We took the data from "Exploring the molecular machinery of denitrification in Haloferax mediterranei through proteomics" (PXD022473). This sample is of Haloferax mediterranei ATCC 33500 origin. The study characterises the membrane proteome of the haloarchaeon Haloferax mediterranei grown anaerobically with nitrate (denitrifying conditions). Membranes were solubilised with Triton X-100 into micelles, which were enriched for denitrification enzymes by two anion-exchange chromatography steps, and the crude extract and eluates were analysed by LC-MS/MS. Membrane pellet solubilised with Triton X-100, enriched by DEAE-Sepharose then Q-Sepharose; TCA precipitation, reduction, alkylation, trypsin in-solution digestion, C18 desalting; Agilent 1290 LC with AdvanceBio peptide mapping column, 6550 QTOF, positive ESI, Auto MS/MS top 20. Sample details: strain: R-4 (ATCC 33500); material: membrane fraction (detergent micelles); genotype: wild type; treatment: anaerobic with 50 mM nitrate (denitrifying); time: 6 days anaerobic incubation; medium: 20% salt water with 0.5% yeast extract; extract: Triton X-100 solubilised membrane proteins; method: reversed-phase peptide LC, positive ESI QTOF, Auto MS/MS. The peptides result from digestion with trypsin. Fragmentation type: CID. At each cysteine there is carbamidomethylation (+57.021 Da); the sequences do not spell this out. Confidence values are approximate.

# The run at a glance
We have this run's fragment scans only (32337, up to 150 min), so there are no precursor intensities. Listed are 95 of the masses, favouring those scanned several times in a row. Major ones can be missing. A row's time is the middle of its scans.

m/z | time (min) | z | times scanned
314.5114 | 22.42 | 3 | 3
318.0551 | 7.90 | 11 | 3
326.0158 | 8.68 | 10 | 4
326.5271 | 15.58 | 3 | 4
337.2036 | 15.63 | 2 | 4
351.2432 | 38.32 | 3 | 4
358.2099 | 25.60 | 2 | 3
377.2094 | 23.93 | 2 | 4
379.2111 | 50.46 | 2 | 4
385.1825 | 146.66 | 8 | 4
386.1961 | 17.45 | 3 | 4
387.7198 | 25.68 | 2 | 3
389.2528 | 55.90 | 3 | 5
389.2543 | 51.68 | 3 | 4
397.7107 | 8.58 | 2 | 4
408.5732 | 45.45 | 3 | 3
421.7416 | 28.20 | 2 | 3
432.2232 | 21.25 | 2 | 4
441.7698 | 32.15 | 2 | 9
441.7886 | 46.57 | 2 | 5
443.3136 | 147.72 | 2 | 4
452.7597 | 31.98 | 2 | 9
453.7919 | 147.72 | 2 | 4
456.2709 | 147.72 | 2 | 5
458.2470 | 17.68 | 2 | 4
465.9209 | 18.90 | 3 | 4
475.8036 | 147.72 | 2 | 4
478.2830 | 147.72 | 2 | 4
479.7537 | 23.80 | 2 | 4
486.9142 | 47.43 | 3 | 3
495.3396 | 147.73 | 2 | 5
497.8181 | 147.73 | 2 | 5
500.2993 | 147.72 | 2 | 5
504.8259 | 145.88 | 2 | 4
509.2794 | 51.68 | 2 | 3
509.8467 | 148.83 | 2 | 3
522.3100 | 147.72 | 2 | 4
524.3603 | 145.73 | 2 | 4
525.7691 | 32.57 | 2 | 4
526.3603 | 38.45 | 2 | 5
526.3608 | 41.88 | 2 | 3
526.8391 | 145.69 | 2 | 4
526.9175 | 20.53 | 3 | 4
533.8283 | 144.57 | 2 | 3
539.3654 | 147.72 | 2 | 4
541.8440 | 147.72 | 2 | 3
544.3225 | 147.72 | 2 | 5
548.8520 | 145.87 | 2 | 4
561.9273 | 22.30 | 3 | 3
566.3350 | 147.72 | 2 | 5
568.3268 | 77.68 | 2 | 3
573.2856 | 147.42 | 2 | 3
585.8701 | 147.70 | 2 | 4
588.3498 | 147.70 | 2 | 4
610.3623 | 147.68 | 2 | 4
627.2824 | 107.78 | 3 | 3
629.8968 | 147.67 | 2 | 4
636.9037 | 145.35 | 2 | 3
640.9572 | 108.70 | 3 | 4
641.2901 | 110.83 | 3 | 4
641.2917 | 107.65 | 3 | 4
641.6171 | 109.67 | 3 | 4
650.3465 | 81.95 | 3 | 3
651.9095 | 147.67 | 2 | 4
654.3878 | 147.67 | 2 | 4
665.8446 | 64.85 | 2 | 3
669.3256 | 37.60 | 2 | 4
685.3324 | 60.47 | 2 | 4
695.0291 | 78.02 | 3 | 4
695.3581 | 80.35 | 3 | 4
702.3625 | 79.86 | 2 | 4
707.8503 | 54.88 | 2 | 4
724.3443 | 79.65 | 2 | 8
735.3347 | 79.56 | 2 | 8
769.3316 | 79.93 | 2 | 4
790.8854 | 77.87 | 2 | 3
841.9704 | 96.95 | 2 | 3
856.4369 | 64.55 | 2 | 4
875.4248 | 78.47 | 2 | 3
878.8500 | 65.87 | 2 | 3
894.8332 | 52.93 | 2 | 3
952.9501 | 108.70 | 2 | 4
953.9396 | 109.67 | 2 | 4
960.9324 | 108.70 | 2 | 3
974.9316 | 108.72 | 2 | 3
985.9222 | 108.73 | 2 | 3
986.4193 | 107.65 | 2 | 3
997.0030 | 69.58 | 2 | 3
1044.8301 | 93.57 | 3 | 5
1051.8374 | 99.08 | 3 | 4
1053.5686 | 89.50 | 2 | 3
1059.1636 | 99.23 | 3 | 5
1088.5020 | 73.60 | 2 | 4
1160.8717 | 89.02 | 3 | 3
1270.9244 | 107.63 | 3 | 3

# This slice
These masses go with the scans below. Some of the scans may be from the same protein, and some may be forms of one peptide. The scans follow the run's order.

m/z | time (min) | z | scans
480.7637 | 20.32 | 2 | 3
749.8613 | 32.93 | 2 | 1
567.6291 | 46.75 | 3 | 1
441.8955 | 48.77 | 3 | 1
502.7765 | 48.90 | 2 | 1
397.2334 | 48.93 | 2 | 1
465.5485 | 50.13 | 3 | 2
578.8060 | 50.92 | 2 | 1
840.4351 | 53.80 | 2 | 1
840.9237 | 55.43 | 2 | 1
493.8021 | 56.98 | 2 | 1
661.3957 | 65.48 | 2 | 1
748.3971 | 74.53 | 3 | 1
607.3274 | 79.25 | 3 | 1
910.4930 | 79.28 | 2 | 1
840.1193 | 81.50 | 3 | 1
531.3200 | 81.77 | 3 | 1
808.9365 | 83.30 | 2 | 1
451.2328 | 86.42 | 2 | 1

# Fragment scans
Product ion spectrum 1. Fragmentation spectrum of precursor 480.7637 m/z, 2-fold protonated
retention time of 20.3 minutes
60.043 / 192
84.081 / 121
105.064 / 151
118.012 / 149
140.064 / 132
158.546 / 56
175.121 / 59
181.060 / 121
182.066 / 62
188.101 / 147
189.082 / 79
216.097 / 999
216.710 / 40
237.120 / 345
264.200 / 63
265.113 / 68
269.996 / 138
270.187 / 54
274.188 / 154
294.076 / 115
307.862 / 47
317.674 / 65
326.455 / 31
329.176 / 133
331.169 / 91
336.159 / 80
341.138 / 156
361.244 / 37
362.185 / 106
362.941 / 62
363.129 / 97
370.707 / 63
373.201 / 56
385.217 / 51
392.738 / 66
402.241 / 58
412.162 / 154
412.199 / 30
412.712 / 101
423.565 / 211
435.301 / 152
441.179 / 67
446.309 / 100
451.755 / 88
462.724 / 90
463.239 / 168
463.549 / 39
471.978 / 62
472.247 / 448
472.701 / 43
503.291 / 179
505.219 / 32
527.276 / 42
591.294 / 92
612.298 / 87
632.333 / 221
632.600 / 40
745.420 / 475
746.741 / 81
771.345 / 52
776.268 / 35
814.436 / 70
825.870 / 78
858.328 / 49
Assignments: y1 (175.121), y2 (274.188), y3 (402.241), y4 (503.291), y5 (632.333), y6 (745.420), b2 (216.097), b3 (329.176), y3-NH3 (385.217), a1 (60.043), a2 (188.101), prec-NH3^2 (472.247)
Likeliest peptide: SQLETQVR
Match confidence: fairly high
From: Sialidase-1 (HFX_2800, I3R8B4)

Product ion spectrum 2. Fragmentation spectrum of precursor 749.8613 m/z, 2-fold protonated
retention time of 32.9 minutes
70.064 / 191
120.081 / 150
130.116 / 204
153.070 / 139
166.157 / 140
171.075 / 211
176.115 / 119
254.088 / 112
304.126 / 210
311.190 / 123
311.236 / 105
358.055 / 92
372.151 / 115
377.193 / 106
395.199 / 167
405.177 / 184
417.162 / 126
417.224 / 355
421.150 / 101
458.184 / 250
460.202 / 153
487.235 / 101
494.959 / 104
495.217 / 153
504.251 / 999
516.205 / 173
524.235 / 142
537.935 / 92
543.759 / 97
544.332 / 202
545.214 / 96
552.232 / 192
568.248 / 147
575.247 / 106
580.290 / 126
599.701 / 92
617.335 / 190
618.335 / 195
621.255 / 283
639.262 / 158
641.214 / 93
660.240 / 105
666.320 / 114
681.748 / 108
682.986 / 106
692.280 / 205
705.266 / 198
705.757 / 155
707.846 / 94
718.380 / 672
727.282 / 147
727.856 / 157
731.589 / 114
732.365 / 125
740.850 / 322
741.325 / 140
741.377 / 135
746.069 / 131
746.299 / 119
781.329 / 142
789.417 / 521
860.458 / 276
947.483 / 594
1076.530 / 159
Assignments: y3 (417.224), y4 (504.251), y5 (617.335), y6 (718.380), y7 (789.417), y8 (860.458), y9 (947.483), y10 (1076.530), b5 (552.232), b6 (639.262), b8 (781.329), y11-H2O^2 (580.290), b3-H2O (304.126), b4-H2O (405.177), b6-H2O (621.255), b7-H2O (692.280), a5 (524.235), prec-H2O^2 (740.850), F immonium (120.081)
Likeliest peptide: FSSTESAATLSNQR
Match confidence: high
From: Sialidase-1 (HFX_2800, I3R8B4)

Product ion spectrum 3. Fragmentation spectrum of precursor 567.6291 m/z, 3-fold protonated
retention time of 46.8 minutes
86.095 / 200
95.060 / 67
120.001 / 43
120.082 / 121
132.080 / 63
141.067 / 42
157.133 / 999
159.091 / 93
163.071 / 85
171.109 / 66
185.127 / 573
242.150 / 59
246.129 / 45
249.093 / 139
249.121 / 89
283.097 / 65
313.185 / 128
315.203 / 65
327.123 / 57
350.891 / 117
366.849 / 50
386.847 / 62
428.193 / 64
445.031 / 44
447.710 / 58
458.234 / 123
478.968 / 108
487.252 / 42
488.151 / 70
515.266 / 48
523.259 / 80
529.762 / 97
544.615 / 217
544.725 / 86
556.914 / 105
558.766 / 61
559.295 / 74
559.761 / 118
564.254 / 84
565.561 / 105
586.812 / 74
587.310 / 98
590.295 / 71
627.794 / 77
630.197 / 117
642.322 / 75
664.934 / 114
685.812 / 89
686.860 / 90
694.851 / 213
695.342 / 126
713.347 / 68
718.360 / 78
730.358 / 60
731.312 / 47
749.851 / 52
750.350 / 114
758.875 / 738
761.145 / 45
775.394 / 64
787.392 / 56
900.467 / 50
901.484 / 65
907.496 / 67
Assignments: y7 (907.496), y9^2 (586.812), y11^2 (694.851), y12^2 (730.358), y13^2 (758.875), b2 (185.127), b3 (242.150), b4 (313.185), a2 (157.133), L/I immonium (86.095), y9^2+i (587.310)
Likeliest peptide: ALGATDQHSQLQLYR
Match confidence: fairly high
From: Probable glucose-6-phosphate isomerase (pgi, I3R692)

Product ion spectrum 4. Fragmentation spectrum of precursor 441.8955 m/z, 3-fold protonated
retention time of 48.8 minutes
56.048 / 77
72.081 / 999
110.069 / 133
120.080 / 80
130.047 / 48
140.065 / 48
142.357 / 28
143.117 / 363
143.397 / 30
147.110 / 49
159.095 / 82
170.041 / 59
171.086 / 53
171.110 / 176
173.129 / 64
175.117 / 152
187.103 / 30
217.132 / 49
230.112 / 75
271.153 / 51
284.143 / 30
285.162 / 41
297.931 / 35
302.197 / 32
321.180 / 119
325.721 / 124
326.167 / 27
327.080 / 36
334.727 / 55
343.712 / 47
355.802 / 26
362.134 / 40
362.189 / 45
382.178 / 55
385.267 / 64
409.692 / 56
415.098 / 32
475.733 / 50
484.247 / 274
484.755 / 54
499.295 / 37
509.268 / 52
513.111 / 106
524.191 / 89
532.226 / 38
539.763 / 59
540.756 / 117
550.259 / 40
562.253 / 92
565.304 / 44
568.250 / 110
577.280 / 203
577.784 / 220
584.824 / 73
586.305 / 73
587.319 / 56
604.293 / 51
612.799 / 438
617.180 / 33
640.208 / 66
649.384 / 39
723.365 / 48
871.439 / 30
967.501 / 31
Assignments: y1 (175.117), y4 (586.305), y5 (723.365), y5^2 (362.189), y7 (967.501), y7^2 (484.247), y9^2 (577.280), y10^2 (612.799), b2 (171.110), y7-NH3^2 (475.733), y8-H2O^2 (539.763), y10-NH3^2 (604.293), a2 (143.117), V immonium (72.081), H immonium (110.069), F immonium (120.080), y9^2+i (577.784)
Likeliest peptide: VAGEPFHPWQR
Match confidence: fairly high
From: DUF2238 domain-containing protein (HFX_6400, I3RBB0)

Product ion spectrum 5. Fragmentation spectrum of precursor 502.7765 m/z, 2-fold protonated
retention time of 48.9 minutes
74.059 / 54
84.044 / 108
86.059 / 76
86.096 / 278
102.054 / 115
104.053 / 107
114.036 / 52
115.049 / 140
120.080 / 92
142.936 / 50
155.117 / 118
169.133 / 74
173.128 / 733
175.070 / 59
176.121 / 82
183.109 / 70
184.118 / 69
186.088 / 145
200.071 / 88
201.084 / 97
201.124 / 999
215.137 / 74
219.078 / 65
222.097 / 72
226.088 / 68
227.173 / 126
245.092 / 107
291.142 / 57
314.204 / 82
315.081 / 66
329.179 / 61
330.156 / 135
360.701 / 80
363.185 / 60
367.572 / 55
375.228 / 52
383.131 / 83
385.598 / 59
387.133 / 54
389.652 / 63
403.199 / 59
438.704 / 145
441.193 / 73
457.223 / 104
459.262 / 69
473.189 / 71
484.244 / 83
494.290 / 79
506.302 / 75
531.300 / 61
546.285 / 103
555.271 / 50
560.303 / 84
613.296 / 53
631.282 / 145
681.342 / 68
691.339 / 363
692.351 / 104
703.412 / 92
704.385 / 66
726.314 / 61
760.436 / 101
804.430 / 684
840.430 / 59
Assignments: y3 (375.228), y5 (560.303), y6 (691.339), y7 (804.430), y8^2 (459.262), b2 (201.124), b3 (314.204), b6-NH3 (613.296), b8-H2O (840.430), a2 (173.128), int NA (186.088), E-H2O immonium (84.044), L/I immonium (86.096), E immonium (102.054), M immonium (104.053)
Likeliest peptide: SLLMNAEVK
Match confidence: fairly high
From: Sialidase-1 (HFX_2800, I3R8B4)

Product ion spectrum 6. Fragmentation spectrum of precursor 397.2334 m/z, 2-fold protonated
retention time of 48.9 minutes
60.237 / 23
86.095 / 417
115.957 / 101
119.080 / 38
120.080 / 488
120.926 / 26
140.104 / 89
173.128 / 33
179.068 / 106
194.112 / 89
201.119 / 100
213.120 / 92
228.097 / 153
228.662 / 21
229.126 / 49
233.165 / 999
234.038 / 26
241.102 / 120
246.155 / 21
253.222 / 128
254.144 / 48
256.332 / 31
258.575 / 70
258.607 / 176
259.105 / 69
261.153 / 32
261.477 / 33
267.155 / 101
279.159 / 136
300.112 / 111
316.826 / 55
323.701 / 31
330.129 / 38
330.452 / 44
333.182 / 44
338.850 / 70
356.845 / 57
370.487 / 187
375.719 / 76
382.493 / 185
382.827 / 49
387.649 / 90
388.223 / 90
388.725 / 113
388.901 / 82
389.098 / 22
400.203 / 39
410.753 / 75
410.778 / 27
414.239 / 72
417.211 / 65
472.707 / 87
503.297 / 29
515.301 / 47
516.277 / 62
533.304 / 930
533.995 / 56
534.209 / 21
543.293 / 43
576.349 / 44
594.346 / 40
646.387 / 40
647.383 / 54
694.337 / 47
Assignments: y2 (246.155), y5 (533.304), y5^2 (267.155), y6 (646.387), y6^2 (323.701), y2-NH3 (229.126), y5-NH3 (516.277), a2 (233.165), prec-H2O^2 (388.223), L/I immonium (86.095), F immonium (120.080)
Likeliest peptide: FLSLSAR
Match confidence: low
From: DNA topoisomerase 1 (topA, I3R2A8), if the peptide is right

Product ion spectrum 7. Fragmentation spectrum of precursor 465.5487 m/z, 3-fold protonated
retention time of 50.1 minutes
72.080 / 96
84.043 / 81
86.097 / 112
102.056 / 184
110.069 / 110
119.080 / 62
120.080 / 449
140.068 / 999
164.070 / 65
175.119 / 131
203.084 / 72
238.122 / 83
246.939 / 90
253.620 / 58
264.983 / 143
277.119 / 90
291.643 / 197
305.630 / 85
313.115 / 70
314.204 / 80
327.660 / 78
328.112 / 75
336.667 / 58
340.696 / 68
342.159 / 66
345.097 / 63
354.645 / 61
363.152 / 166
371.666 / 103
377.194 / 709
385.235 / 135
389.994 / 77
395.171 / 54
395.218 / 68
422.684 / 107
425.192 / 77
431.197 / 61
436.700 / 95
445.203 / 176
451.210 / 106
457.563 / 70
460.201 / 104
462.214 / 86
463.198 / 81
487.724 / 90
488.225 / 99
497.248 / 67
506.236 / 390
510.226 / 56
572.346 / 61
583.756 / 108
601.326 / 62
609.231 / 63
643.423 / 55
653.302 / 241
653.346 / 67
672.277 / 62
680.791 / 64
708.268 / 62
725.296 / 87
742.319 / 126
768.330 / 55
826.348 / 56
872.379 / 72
Assignments: nothing assigned
Likeliest peptide: no confident match

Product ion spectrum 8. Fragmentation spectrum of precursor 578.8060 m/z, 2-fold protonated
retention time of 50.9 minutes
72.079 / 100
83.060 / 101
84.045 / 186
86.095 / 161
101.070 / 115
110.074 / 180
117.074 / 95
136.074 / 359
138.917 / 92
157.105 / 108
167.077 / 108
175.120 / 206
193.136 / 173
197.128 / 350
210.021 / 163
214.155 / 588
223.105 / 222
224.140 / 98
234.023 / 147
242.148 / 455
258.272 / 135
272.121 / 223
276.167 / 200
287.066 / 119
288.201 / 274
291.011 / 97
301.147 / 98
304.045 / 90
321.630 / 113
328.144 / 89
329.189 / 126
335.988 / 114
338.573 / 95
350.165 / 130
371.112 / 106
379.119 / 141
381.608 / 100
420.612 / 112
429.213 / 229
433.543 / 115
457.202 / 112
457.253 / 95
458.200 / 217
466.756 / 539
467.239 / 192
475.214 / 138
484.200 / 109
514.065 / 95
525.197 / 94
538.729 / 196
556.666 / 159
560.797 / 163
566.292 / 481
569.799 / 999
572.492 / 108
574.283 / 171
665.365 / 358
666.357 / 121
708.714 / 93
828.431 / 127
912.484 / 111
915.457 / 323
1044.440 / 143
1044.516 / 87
Assignments: y1 (175.120), y4 (566.292), y5 (665.365), y6 (828.431), y7 (915.457), b2 (242.148), b2-H2O (224.140), b4-NH3 (475.214), b5-NH3 (574.283), a1 (101.070), a2 (214.155), prec-H2O^2 (569.799), V immonium (72.079), E-H2O immonium (84.045), L/I immonium (86.095), Y immonium (136.074)
Likeliest peptide: QLSYVVEYR
Match confidence: high
From: Sialidase-1 (HFX_2800, I3R8B4)

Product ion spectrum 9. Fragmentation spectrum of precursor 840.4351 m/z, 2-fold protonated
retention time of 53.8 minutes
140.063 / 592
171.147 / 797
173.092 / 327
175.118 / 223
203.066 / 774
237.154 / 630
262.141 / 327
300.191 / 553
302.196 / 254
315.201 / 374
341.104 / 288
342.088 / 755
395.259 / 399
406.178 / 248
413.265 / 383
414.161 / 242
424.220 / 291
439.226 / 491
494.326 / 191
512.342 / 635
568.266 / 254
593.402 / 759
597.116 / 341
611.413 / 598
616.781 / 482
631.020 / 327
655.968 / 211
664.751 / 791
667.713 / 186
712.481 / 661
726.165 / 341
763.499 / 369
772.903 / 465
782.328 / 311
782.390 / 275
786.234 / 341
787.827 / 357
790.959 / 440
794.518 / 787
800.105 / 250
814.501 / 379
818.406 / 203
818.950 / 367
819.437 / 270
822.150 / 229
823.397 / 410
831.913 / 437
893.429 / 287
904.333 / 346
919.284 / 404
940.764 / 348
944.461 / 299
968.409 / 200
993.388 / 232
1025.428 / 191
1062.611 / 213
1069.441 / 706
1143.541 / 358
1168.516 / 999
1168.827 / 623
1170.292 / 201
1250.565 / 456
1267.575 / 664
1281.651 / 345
Assignments: y1 (175.118), y3 (439.226), y4 (568.266), y8 (968.409), y9 (1069.441), y10 (1168.516), y11 (1267.575), b3 (300.191), b5 (512.342), b6 (611.413), y11-NH3 (1250.565), y14-NH3^2 (782.390), b4-H2O (395.259), b5-H2O (494.326), b6-H2O (593.402), a2 (171.147), prec-NH3^2 (831.913)
Likeliest peptide: VVTLVVTNNGDETYR
Match confidence: high
From: Sialidase-1 (HFX_2800, I3R8B4)

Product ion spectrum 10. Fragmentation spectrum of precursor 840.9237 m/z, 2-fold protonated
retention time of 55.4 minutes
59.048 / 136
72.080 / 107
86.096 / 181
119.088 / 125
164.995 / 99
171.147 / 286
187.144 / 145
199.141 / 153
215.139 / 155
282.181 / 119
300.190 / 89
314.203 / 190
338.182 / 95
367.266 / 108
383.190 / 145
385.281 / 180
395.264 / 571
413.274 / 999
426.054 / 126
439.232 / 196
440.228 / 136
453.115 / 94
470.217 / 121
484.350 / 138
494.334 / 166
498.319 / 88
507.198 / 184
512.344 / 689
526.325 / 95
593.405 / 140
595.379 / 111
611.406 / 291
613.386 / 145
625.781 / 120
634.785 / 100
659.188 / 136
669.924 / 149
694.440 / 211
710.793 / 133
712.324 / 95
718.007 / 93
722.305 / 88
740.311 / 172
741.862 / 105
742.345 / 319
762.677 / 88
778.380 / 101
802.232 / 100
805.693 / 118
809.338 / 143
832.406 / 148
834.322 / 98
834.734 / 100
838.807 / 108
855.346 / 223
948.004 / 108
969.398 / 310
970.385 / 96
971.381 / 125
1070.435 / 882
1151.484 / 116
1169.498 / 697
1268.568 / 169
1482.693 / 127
Against scan 9, this peptide measures about 0.98 Da heavier. Recurring here: that scan's b3, b5, b6 and y3. Shifted by that mass: that scan's y8 to 969.398, y9 to 1070.435, y10 to 1169.498, y11 to 1268.568.
Assignments: y2 (338.182), y3 (439.232), y6 (740.311), y7 (855.346), y8 (969.398), y9 (1070.435), y10 (1169.498), y11 (1268.568), y11^2 (634.785), y13 (1482.693), y13^2 (741.862), b2 (199.141), b3 (300.190), b4 (413.274), b5 (512.344), b6 (611.406), y6-H2O (722.305), y10-H2O (1151.484), y11-H2O^2 (625.781), b3-H2O (282.181), b4-H2O (395.264), b5-H2O (494.334), b6-H2O (593.405), b7-H2O (694.440), a2 (171.147), a4 (385.281), a5 (484.350), prec-NH3^2 (832.406), int TL-CO (187.144), int TL (215.139), int VTL (314.203), V immonium (72.080), L/I immonium (86.096)
Likeliest peptide: VVTLVVTNN[Deamidated]GDETYR
Match confidence: high
From: Sialidase-1 (HFX_2800, I3R8B4)

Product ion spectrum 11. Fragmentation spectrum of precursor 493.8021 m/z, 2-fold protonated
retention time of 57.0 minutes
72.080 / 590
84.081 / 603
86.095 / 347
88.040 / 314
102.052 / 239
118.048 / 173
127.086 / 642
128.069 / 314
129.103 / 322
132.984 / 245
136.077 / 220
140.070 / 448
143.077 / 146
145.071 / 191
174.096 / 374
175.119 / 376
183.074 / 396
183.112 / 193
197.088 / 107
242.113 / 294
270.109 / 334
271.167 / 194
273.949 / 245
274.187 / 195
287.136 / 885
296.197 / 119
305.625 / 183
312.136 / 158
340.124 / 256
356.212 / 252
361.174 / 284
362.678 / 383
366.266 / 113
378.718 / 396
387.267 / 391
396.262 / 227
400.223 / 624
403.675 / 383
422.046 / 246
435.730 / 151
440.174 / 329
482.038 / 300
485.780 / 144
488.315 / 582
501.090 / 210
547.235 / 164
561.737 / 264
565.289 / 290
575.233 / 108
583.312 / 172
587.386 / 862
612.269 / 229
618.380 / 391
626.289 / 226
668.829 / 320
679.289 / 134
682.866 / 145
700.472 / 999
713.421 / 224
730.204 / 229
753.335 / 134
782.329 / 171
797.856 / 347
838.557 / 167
Assignments: y1 (175.119), y2 (274.187), y3 (387.267), y4 (488.315), y5 (587.386), y6 (700.472), b2 (287.136), b3 (400.223), b6 (713.421), b2-NH3 (270.109), b5-NH3 (583.312), a1 (88.040), V immonium (72.080), L/I immonium (86.095)
Likeliest peptide: DK[Carbamyl]LVTLVR
Match confidence: low
Alternatives: [Carbamyl]-DKLVTLVR, very low
Too few site-determining ions to place the modification firmly.
From: Probable glucose-6-phosphate isomerase (pgi, I3R692)

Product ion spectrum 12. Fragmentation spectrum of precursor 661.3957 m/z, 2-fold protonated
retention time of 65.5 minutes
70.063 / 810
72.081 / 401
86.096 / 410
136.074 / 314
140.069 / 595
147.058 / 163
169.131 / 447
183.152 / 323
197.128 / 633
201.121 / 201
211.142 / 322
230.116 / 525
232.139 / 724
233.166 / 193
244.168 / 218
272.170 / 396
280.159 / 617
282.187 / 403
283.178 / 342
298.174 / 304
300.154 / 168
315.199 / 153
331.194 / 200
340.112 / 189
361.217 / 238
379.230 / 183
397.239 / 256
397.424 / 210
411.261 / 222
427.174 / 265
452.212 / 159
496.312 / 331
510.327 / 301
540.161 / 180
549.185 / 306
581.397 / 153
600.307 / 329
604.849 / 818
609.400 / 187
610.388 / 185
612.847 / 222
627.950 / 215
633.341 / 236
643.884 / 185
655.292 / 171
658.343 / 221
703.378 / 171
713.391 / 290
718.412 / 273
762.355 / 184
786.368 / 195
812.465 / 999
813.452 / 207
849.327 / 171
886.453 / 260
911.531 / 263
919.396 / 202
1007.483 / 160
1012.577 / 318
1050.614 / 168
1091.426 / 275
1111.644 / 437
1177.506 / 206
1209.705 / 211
Assignments: y2 (272.170), y5 (600.307), y6 (713.391), y7 (812.465), y8 (911.531), y9 (1012.577), y10 (1111.644), y11^2 (604.849), b2 (211.142), b4 (411.261), b5 (510.327), b6 (609.400), b10 (1050.614), a2 (183.152), a6 (581.397), int PVT (298.174), int PVTVV (496.312), P immonium (70.063), V immonium (72.081), L/I immonium (86.096)
Likeliest peptide: IPVTVVIEQAPR
Match confidence: high
From: Sialidase-1 (HFX_2800, I3R8B4)

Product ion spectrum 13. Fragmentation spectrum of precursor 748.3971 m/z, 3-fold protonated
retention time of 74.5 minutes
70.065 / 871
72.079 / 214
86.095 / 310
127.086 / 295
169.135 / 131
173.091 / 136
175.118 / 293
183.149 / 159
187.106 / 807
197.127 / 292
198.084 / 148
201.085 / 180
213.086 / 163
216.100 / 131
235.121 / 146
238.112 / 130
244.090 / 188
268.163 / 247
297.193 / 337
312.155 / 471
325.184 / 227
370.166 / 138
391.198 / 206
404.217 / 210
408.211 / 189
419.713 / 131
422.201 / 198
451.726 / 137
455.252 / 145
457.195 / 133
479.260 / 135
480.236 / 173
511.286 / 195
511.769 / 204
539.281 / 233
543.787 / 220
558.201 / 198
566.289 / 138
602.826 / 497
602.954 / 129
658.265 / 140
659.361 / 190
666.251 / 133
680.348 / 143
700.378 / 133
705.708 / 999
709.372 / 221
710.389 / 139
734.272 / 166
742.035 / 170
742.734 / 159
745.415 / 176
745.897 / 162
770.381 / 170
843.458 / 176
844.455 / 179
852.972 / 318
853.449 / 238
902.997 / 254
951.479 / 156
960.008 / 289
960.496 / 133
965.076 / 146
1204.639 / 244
Assignments: y1 (175.118), y6 (709.372), y11 (1204.639), y11^2 (602.826), y12^2 (659.361), y14^2 (745.415), y16^2 (852.972), y18^2 (960.008), y20^3 (705.708), b4 (325.184), b6 (539.281), y16-NH3^2 (844.455), y18-NH3^2 (951.479), b5-H2O (422.201), a4 (297.193), a6 (511.286), prec-NH3^3 (742.734), int APV (268.163), int PVD (312.155), P immonium (70.065), V immonium (72.079), L/I immonium (86.095)
Likeliest peptide: GAPVDVNTATLPIGDLPHATQR
Match confidence: fairly high
From: Sialidase-1 (HFX_2800, I3R8B4)

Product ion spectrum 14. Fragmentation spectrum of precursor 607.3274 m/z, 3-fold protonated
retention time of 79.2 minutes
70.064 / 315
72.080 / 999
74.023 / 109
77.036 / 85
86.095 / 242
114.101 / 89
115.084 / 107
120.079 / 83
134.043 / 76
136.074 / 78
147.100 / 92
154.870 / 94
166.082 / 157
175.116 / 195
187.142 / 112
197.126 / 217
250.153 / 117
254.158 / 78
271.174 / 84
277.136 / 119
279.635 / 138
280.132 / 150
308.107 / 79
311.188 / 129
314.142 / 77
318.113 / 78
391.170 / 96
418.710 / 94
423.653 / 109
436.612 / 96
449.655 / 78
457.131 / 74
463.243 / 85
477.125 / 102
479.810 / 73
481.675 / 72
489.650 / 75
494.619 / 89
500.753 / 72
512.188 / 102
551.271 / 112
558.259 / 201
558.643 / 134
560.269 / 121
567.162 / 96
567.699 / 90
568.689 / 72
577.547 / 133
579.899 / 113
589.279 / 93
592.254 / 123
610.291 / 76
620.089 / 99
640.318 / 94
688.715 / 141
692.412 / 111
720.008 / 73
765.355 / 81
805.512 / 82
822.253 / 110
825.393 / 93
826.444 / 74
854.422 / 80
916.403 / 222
Assignments: y1 (134.043), y3 (308.107), y8 (916.403), b8 (805.512), b13^2 (692.412), P immonium (70.064), V immonium (72.080), L/I immonium (86.095)
Likeliest peptide: LSPVPVVLVPRPEESSD
Match confidence: fairly high
From: Stress response protein (uspA, I3R6I9)

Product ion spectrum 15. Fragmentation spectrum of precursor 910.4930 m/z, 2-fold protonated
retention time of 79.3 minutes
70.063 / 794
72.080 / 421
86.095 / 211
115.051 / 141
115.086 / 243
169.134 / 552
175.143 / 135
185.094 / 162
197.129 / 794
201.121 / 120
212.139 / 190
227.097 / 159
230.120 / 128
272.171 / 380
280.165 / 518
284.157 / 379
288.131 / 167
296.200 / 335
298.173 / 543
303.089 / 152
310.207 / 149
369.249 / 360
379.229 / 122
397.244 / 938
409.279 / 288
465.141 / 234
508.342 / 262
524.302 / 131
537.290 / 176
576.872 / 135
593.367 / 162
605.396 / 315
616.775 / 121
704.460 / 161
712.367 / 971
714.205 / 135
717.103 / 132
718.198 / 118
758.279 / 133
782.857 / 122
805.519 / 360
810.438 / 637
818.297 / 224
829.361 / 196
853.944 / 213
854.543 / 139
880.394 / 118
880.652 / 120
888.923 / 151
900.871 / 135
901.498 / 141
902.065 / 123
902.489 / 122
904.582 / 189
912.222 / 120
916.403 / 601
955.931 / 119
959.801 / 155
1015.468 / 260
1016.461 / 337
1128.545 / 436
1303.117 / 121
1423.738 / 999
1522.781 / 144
Assignments: y8 (916.403), y9 (1015.468), y10 (1128.545), y13 (1423.738), y13^2 (712.367), y14 (1522.781), y15^2 (810.438), y16^2 (853.944), b2 (201.121), b3 (298.173), b4 (397.244), b6 (593.367), b8 (805.519), b9 (904.582), b3-H2O (280.165), b4-H2O (379.229), a4 (369.249), prec-H2O^2 (901.498), int PV-CO (169.134), int PV (197.129), int SPV (284.157), int PVVL (409.279), int PVPVVL (605.396), P immonium (70.063), V immonium (72.080), L/I immonium (86.095)
Likeliest peptide: LSPVPVVLVPRPEESSD
Match confidence: high
From: Stress response protein (uspA, I3R6I9)

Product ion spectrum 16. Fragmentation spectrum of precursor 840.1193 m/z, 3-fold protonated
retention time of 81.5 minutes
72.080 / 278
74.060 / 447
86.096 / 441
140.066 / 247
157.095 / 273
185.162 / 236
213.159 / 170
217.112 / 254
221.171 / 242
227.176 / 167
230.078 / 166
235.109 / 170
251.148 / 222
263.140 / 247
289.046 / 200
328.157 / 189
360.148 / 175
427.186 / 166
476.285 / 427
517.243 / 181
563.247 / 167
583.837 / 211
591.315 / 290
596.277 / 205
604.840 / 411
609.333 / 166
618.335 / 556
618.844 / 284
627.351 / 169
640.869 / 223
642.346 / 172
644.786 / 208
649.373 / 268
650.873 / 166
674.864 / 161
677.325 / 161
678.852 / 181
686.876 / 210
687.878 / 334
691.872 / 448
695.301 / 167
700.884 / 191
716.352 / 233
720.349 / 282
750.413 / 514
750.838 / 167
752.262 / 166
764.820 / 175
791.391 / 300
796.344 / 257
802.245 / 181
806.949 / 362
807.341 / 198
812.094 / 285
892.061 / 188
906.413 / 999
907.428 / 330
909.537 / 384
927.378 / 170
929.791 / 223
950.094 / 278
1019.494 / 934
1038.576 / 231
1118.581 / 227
Assignments: y4 (476.285), y5 (591.315), y6 (720.349), y7 (791.391), y8 (906.413), y9 (1019.494), y10 (1118.581), b9 (909.537), b10 (1038.576), b11^2 (583.837), b12^2 (627.351), b13^2 (700.884), b14^2 (750.413), b15^2 (806.949), b12-H2O^2 (618.335), b12-NH3^2 (618.844), b13-H2O^2 (691.872), int GV (157.095), int VL (213.159), int SF (235.109), V immonium (72.080), T immonium (74.060), L/I immonium (86.096)
Likeliest peptide: LTTGVRPLAEQSFVLDAEDSTLR
Match confidence: fairly high
From: Sialidase-1 (HFX_2800, I3R8B4)

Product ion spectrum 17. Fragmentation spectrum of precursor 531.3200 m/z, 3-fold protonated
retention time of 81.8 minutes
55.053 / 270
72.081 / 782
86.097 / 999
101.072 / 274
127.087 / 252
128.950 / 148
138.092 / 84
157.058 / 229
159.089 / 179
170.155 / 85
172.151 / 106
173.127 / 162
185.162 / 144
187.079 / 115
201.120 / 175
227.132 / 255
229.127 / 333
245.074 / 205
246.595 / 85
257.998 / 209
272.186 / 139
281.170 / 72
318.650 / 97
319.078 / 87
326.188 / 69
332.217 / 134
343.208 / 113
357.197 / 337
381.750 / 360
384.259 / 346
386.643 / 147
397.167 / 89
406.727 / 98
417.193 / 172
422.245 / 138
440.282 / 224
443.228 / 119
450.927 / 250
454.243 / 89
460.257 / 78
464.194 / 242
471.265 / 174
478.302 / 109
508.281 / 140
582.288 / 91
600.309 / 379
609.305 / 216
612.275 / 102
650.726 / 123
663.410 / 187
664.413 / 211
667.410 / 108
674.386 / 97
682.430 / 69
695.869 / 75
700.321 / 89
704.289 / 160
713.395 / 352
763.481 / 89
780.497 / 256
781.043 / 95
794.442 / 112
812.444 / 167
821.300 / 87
Assignments: y3 (343.208), y4 (471.265), y5 (600.309), y6 (713.395), y6^2 (357.197), y7 (812.444), y7^2 (406.727), b3 (384.259), b7 (780.497), b8^2 (440.282), y3-NH3 (326.188), y4-NH3 (454.243), y5-H2O (582.288), y7-H2O (794.442), b2-H2O^2 (127.087), b6-H2O (663.410), b6-NH3 (664.413), b6-H2O^2 (332.217), b7-NH3 (763.481), b7-H2O^2 (381.750), int VT-CO (173.127), int VT (201.120), V immonium (72.081), L/I immonium (86.097)
Likeliest peptide: VK[Carbamyl]IPVTVVIEQAPR
Match confidence: very low
Alternatives: [Carbamyl]-VKIPVTVVIEQAPR, very low
Too few site-determining ions to place the modification firmly.
From: Sialidase-1 (HFX_2800, I3R8B4), if the peptide is right

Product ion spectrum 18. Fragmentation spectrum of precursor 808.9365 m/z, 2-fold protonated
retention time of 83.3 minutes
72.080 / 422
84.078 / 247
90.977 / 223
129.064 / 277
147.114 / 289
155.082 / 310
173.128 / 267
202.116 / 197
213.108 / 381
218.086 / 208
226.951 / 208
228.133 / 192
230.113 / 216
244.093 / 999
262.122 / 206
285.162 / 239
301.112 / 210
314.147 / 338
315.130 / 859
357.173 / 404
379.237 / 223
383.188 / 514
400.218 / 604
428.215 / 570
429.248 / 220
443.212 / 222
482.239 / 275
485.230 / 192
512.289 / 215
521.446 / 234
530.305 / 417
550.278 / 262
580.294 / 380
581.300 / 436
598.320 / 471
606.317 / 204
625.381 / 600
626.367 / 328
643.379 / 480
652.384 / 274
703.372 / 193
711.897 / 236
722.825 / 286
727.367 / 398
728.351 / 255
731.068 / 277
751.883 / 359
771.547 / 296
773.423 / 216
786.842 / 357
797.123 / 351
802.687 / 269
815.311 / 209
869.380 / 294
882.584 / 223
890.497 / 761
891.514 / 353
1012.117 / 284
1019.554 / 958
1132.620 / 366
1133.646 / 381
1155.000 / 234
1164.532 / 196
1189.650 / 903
Assignments: y4 (482.239), y5 (581.300), y8 (890.497), y9 (1019.554), y10 (1132.620), y11 (1189.650), b2 (129.064), b3 (244.093), b4 (315.130), b5 (428.215), b6 (485.230), b7 (598.320), b8 (727.367), a5 (400.218), V immonium (72.080)
Likeliest peptide: GADALGIEPVLVSYGR
Match confidence: high
From: DUF2238 domain-containing protein (HFX_6400, I3RBB0)

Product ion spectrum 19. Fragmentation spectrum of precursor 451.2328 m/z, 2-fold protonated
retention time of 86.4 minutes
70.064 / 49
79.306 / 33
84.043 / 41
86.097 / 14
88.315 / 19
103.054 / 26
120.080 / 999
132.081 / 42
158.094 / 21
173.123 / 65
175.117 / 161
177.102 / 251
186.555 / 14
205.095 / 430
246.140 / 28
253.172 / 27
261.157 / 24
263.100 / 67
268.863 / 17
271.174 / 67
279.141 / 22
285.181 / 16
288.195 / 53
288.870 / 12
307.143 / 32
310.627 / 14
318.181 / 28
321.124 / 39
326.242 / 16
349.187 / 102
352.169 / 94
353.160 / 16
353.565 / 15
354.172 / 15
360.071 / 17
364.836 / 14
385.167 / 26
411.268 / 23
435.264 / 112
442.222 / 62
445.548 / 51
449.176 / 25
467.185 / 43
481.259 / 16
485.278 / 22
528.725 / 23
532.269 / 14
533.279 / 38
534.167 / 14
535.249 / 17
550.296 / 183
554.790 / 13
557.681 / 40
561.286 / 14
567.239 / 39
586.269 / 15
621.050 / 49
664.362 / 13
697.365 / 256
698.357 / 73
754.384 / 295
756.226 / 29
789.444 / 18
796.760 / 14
Assignments: y1 (175.117), y3 (435.264), y4 (550.296), y5 (697.365), y5^2 (349.187), y6 (754.384), b2 (205.095), b3 (352.169), b4 (467.185), y1-NH3 (158.094), y2-NH3 (271.174), y4-NH3 (533.279), b4-H2O (449.176), a2 (177.102), prec-H2O^2 (442.222), int FL (261.157), int FD (263.100), L/I immonium (86.097), F immonium (120.080)
Likeliest peptide: FGFDFLR
Match confidence: high
From: Uncharacterized protein (E6P09_11715, A0A4P8P4C9)

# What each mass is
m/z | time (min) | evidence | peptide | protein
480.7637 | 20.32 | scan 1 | SQLETQVR | Sialidase-1 (I3R8B4)
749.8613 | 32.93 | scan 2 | FSSTESAATLSNQR | Sialidase-1 (I3R8B4)
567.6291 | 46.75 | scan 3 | ALGATDQHSQLQLYR | pgi
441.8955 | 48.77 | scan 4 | VAGEPFHPWQR | DUF2238 domain-containing protein (I3RBB0)
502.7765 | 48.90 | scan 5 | SLLMNAEVK | Sialidase-1 (I3R8B4)
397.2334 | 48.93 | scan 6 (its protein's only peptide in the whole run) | FLSLSAR (only a guess) | topA, if the peptide is right (rests on one peptide)
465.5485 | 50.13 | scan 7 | not assigned | -
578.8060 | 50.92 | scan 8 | QLSYVVEYR | Sialidase-1 (I3R8B4)
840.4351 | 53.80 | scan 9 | VVTLVVTNNGDETYR | Sialidase-1 (I3R8B4)
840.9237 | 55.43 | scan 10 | VVTLVVTNN[Deamidated]GDETYR | Sialidase-1 (I3R8B4)
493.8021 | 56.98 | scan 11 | DK[Carbamyl]LVTLVR (site uncertain) | pgi
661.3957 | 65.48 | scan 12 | IPVTVVIEQAPR | Sialidase-1 (I3R8B4)
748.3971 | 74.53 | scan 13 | GAPVDVNTATLPIGDLPHATQR | Sialidase-1 (I3R8B4)
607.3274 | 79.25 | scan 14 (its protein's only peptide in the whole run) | LSPVPVVLVPRPEESSD | uspA (rests on one peptide)
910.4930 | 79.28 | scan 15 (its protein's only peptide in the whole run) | LSPVPVVLVPRPEESSD | uspA (rests on one peptide)
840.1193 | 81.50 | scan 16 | LTTGVRPLAEQSFVLDAEDSTLR | Sialidase-1 (I3R8B4)
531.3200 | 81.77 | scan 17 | VK[Carbamyl]IPVTVVIEQAPR (only a guess) | Sialidase-1 (I3R8B4), if the peptide is right
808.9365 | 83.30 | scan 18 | GADALGIEPVLVSYGR | DUF2238 domain-containing protein (I3RBB0)
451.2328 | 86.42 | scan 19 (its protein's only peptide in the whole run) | FGFDFLR | Uncharacterized protein (A0A4P8P4C9) (rests on one peptide)

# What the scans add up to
- Scans 1, 2, 5, 8, 9, 10, 12, 13 and 16: 8 peptides of Sialidase-1 (HFX_2800, I3R8B4). These scans cover residues 64-77, 79-86, 99-120, 167-178, 281-303, 372-380, 391-399 and 421-435 of its 541 residues. Scan 17 may belong here too.
- Scans 3 and 11: 2 peptides of Probable glucose-6-phosphate isomerase (pgi, I3R692). These scans cover residues 285-299 and 304-311 of its 430 residues.
- Scans 4 and 18: 2 peptides of DUF2238 domain-containing protein (HFX_6400, I3RBB0). These scans cover residues 56-66 and 142-157 of its 194 residues.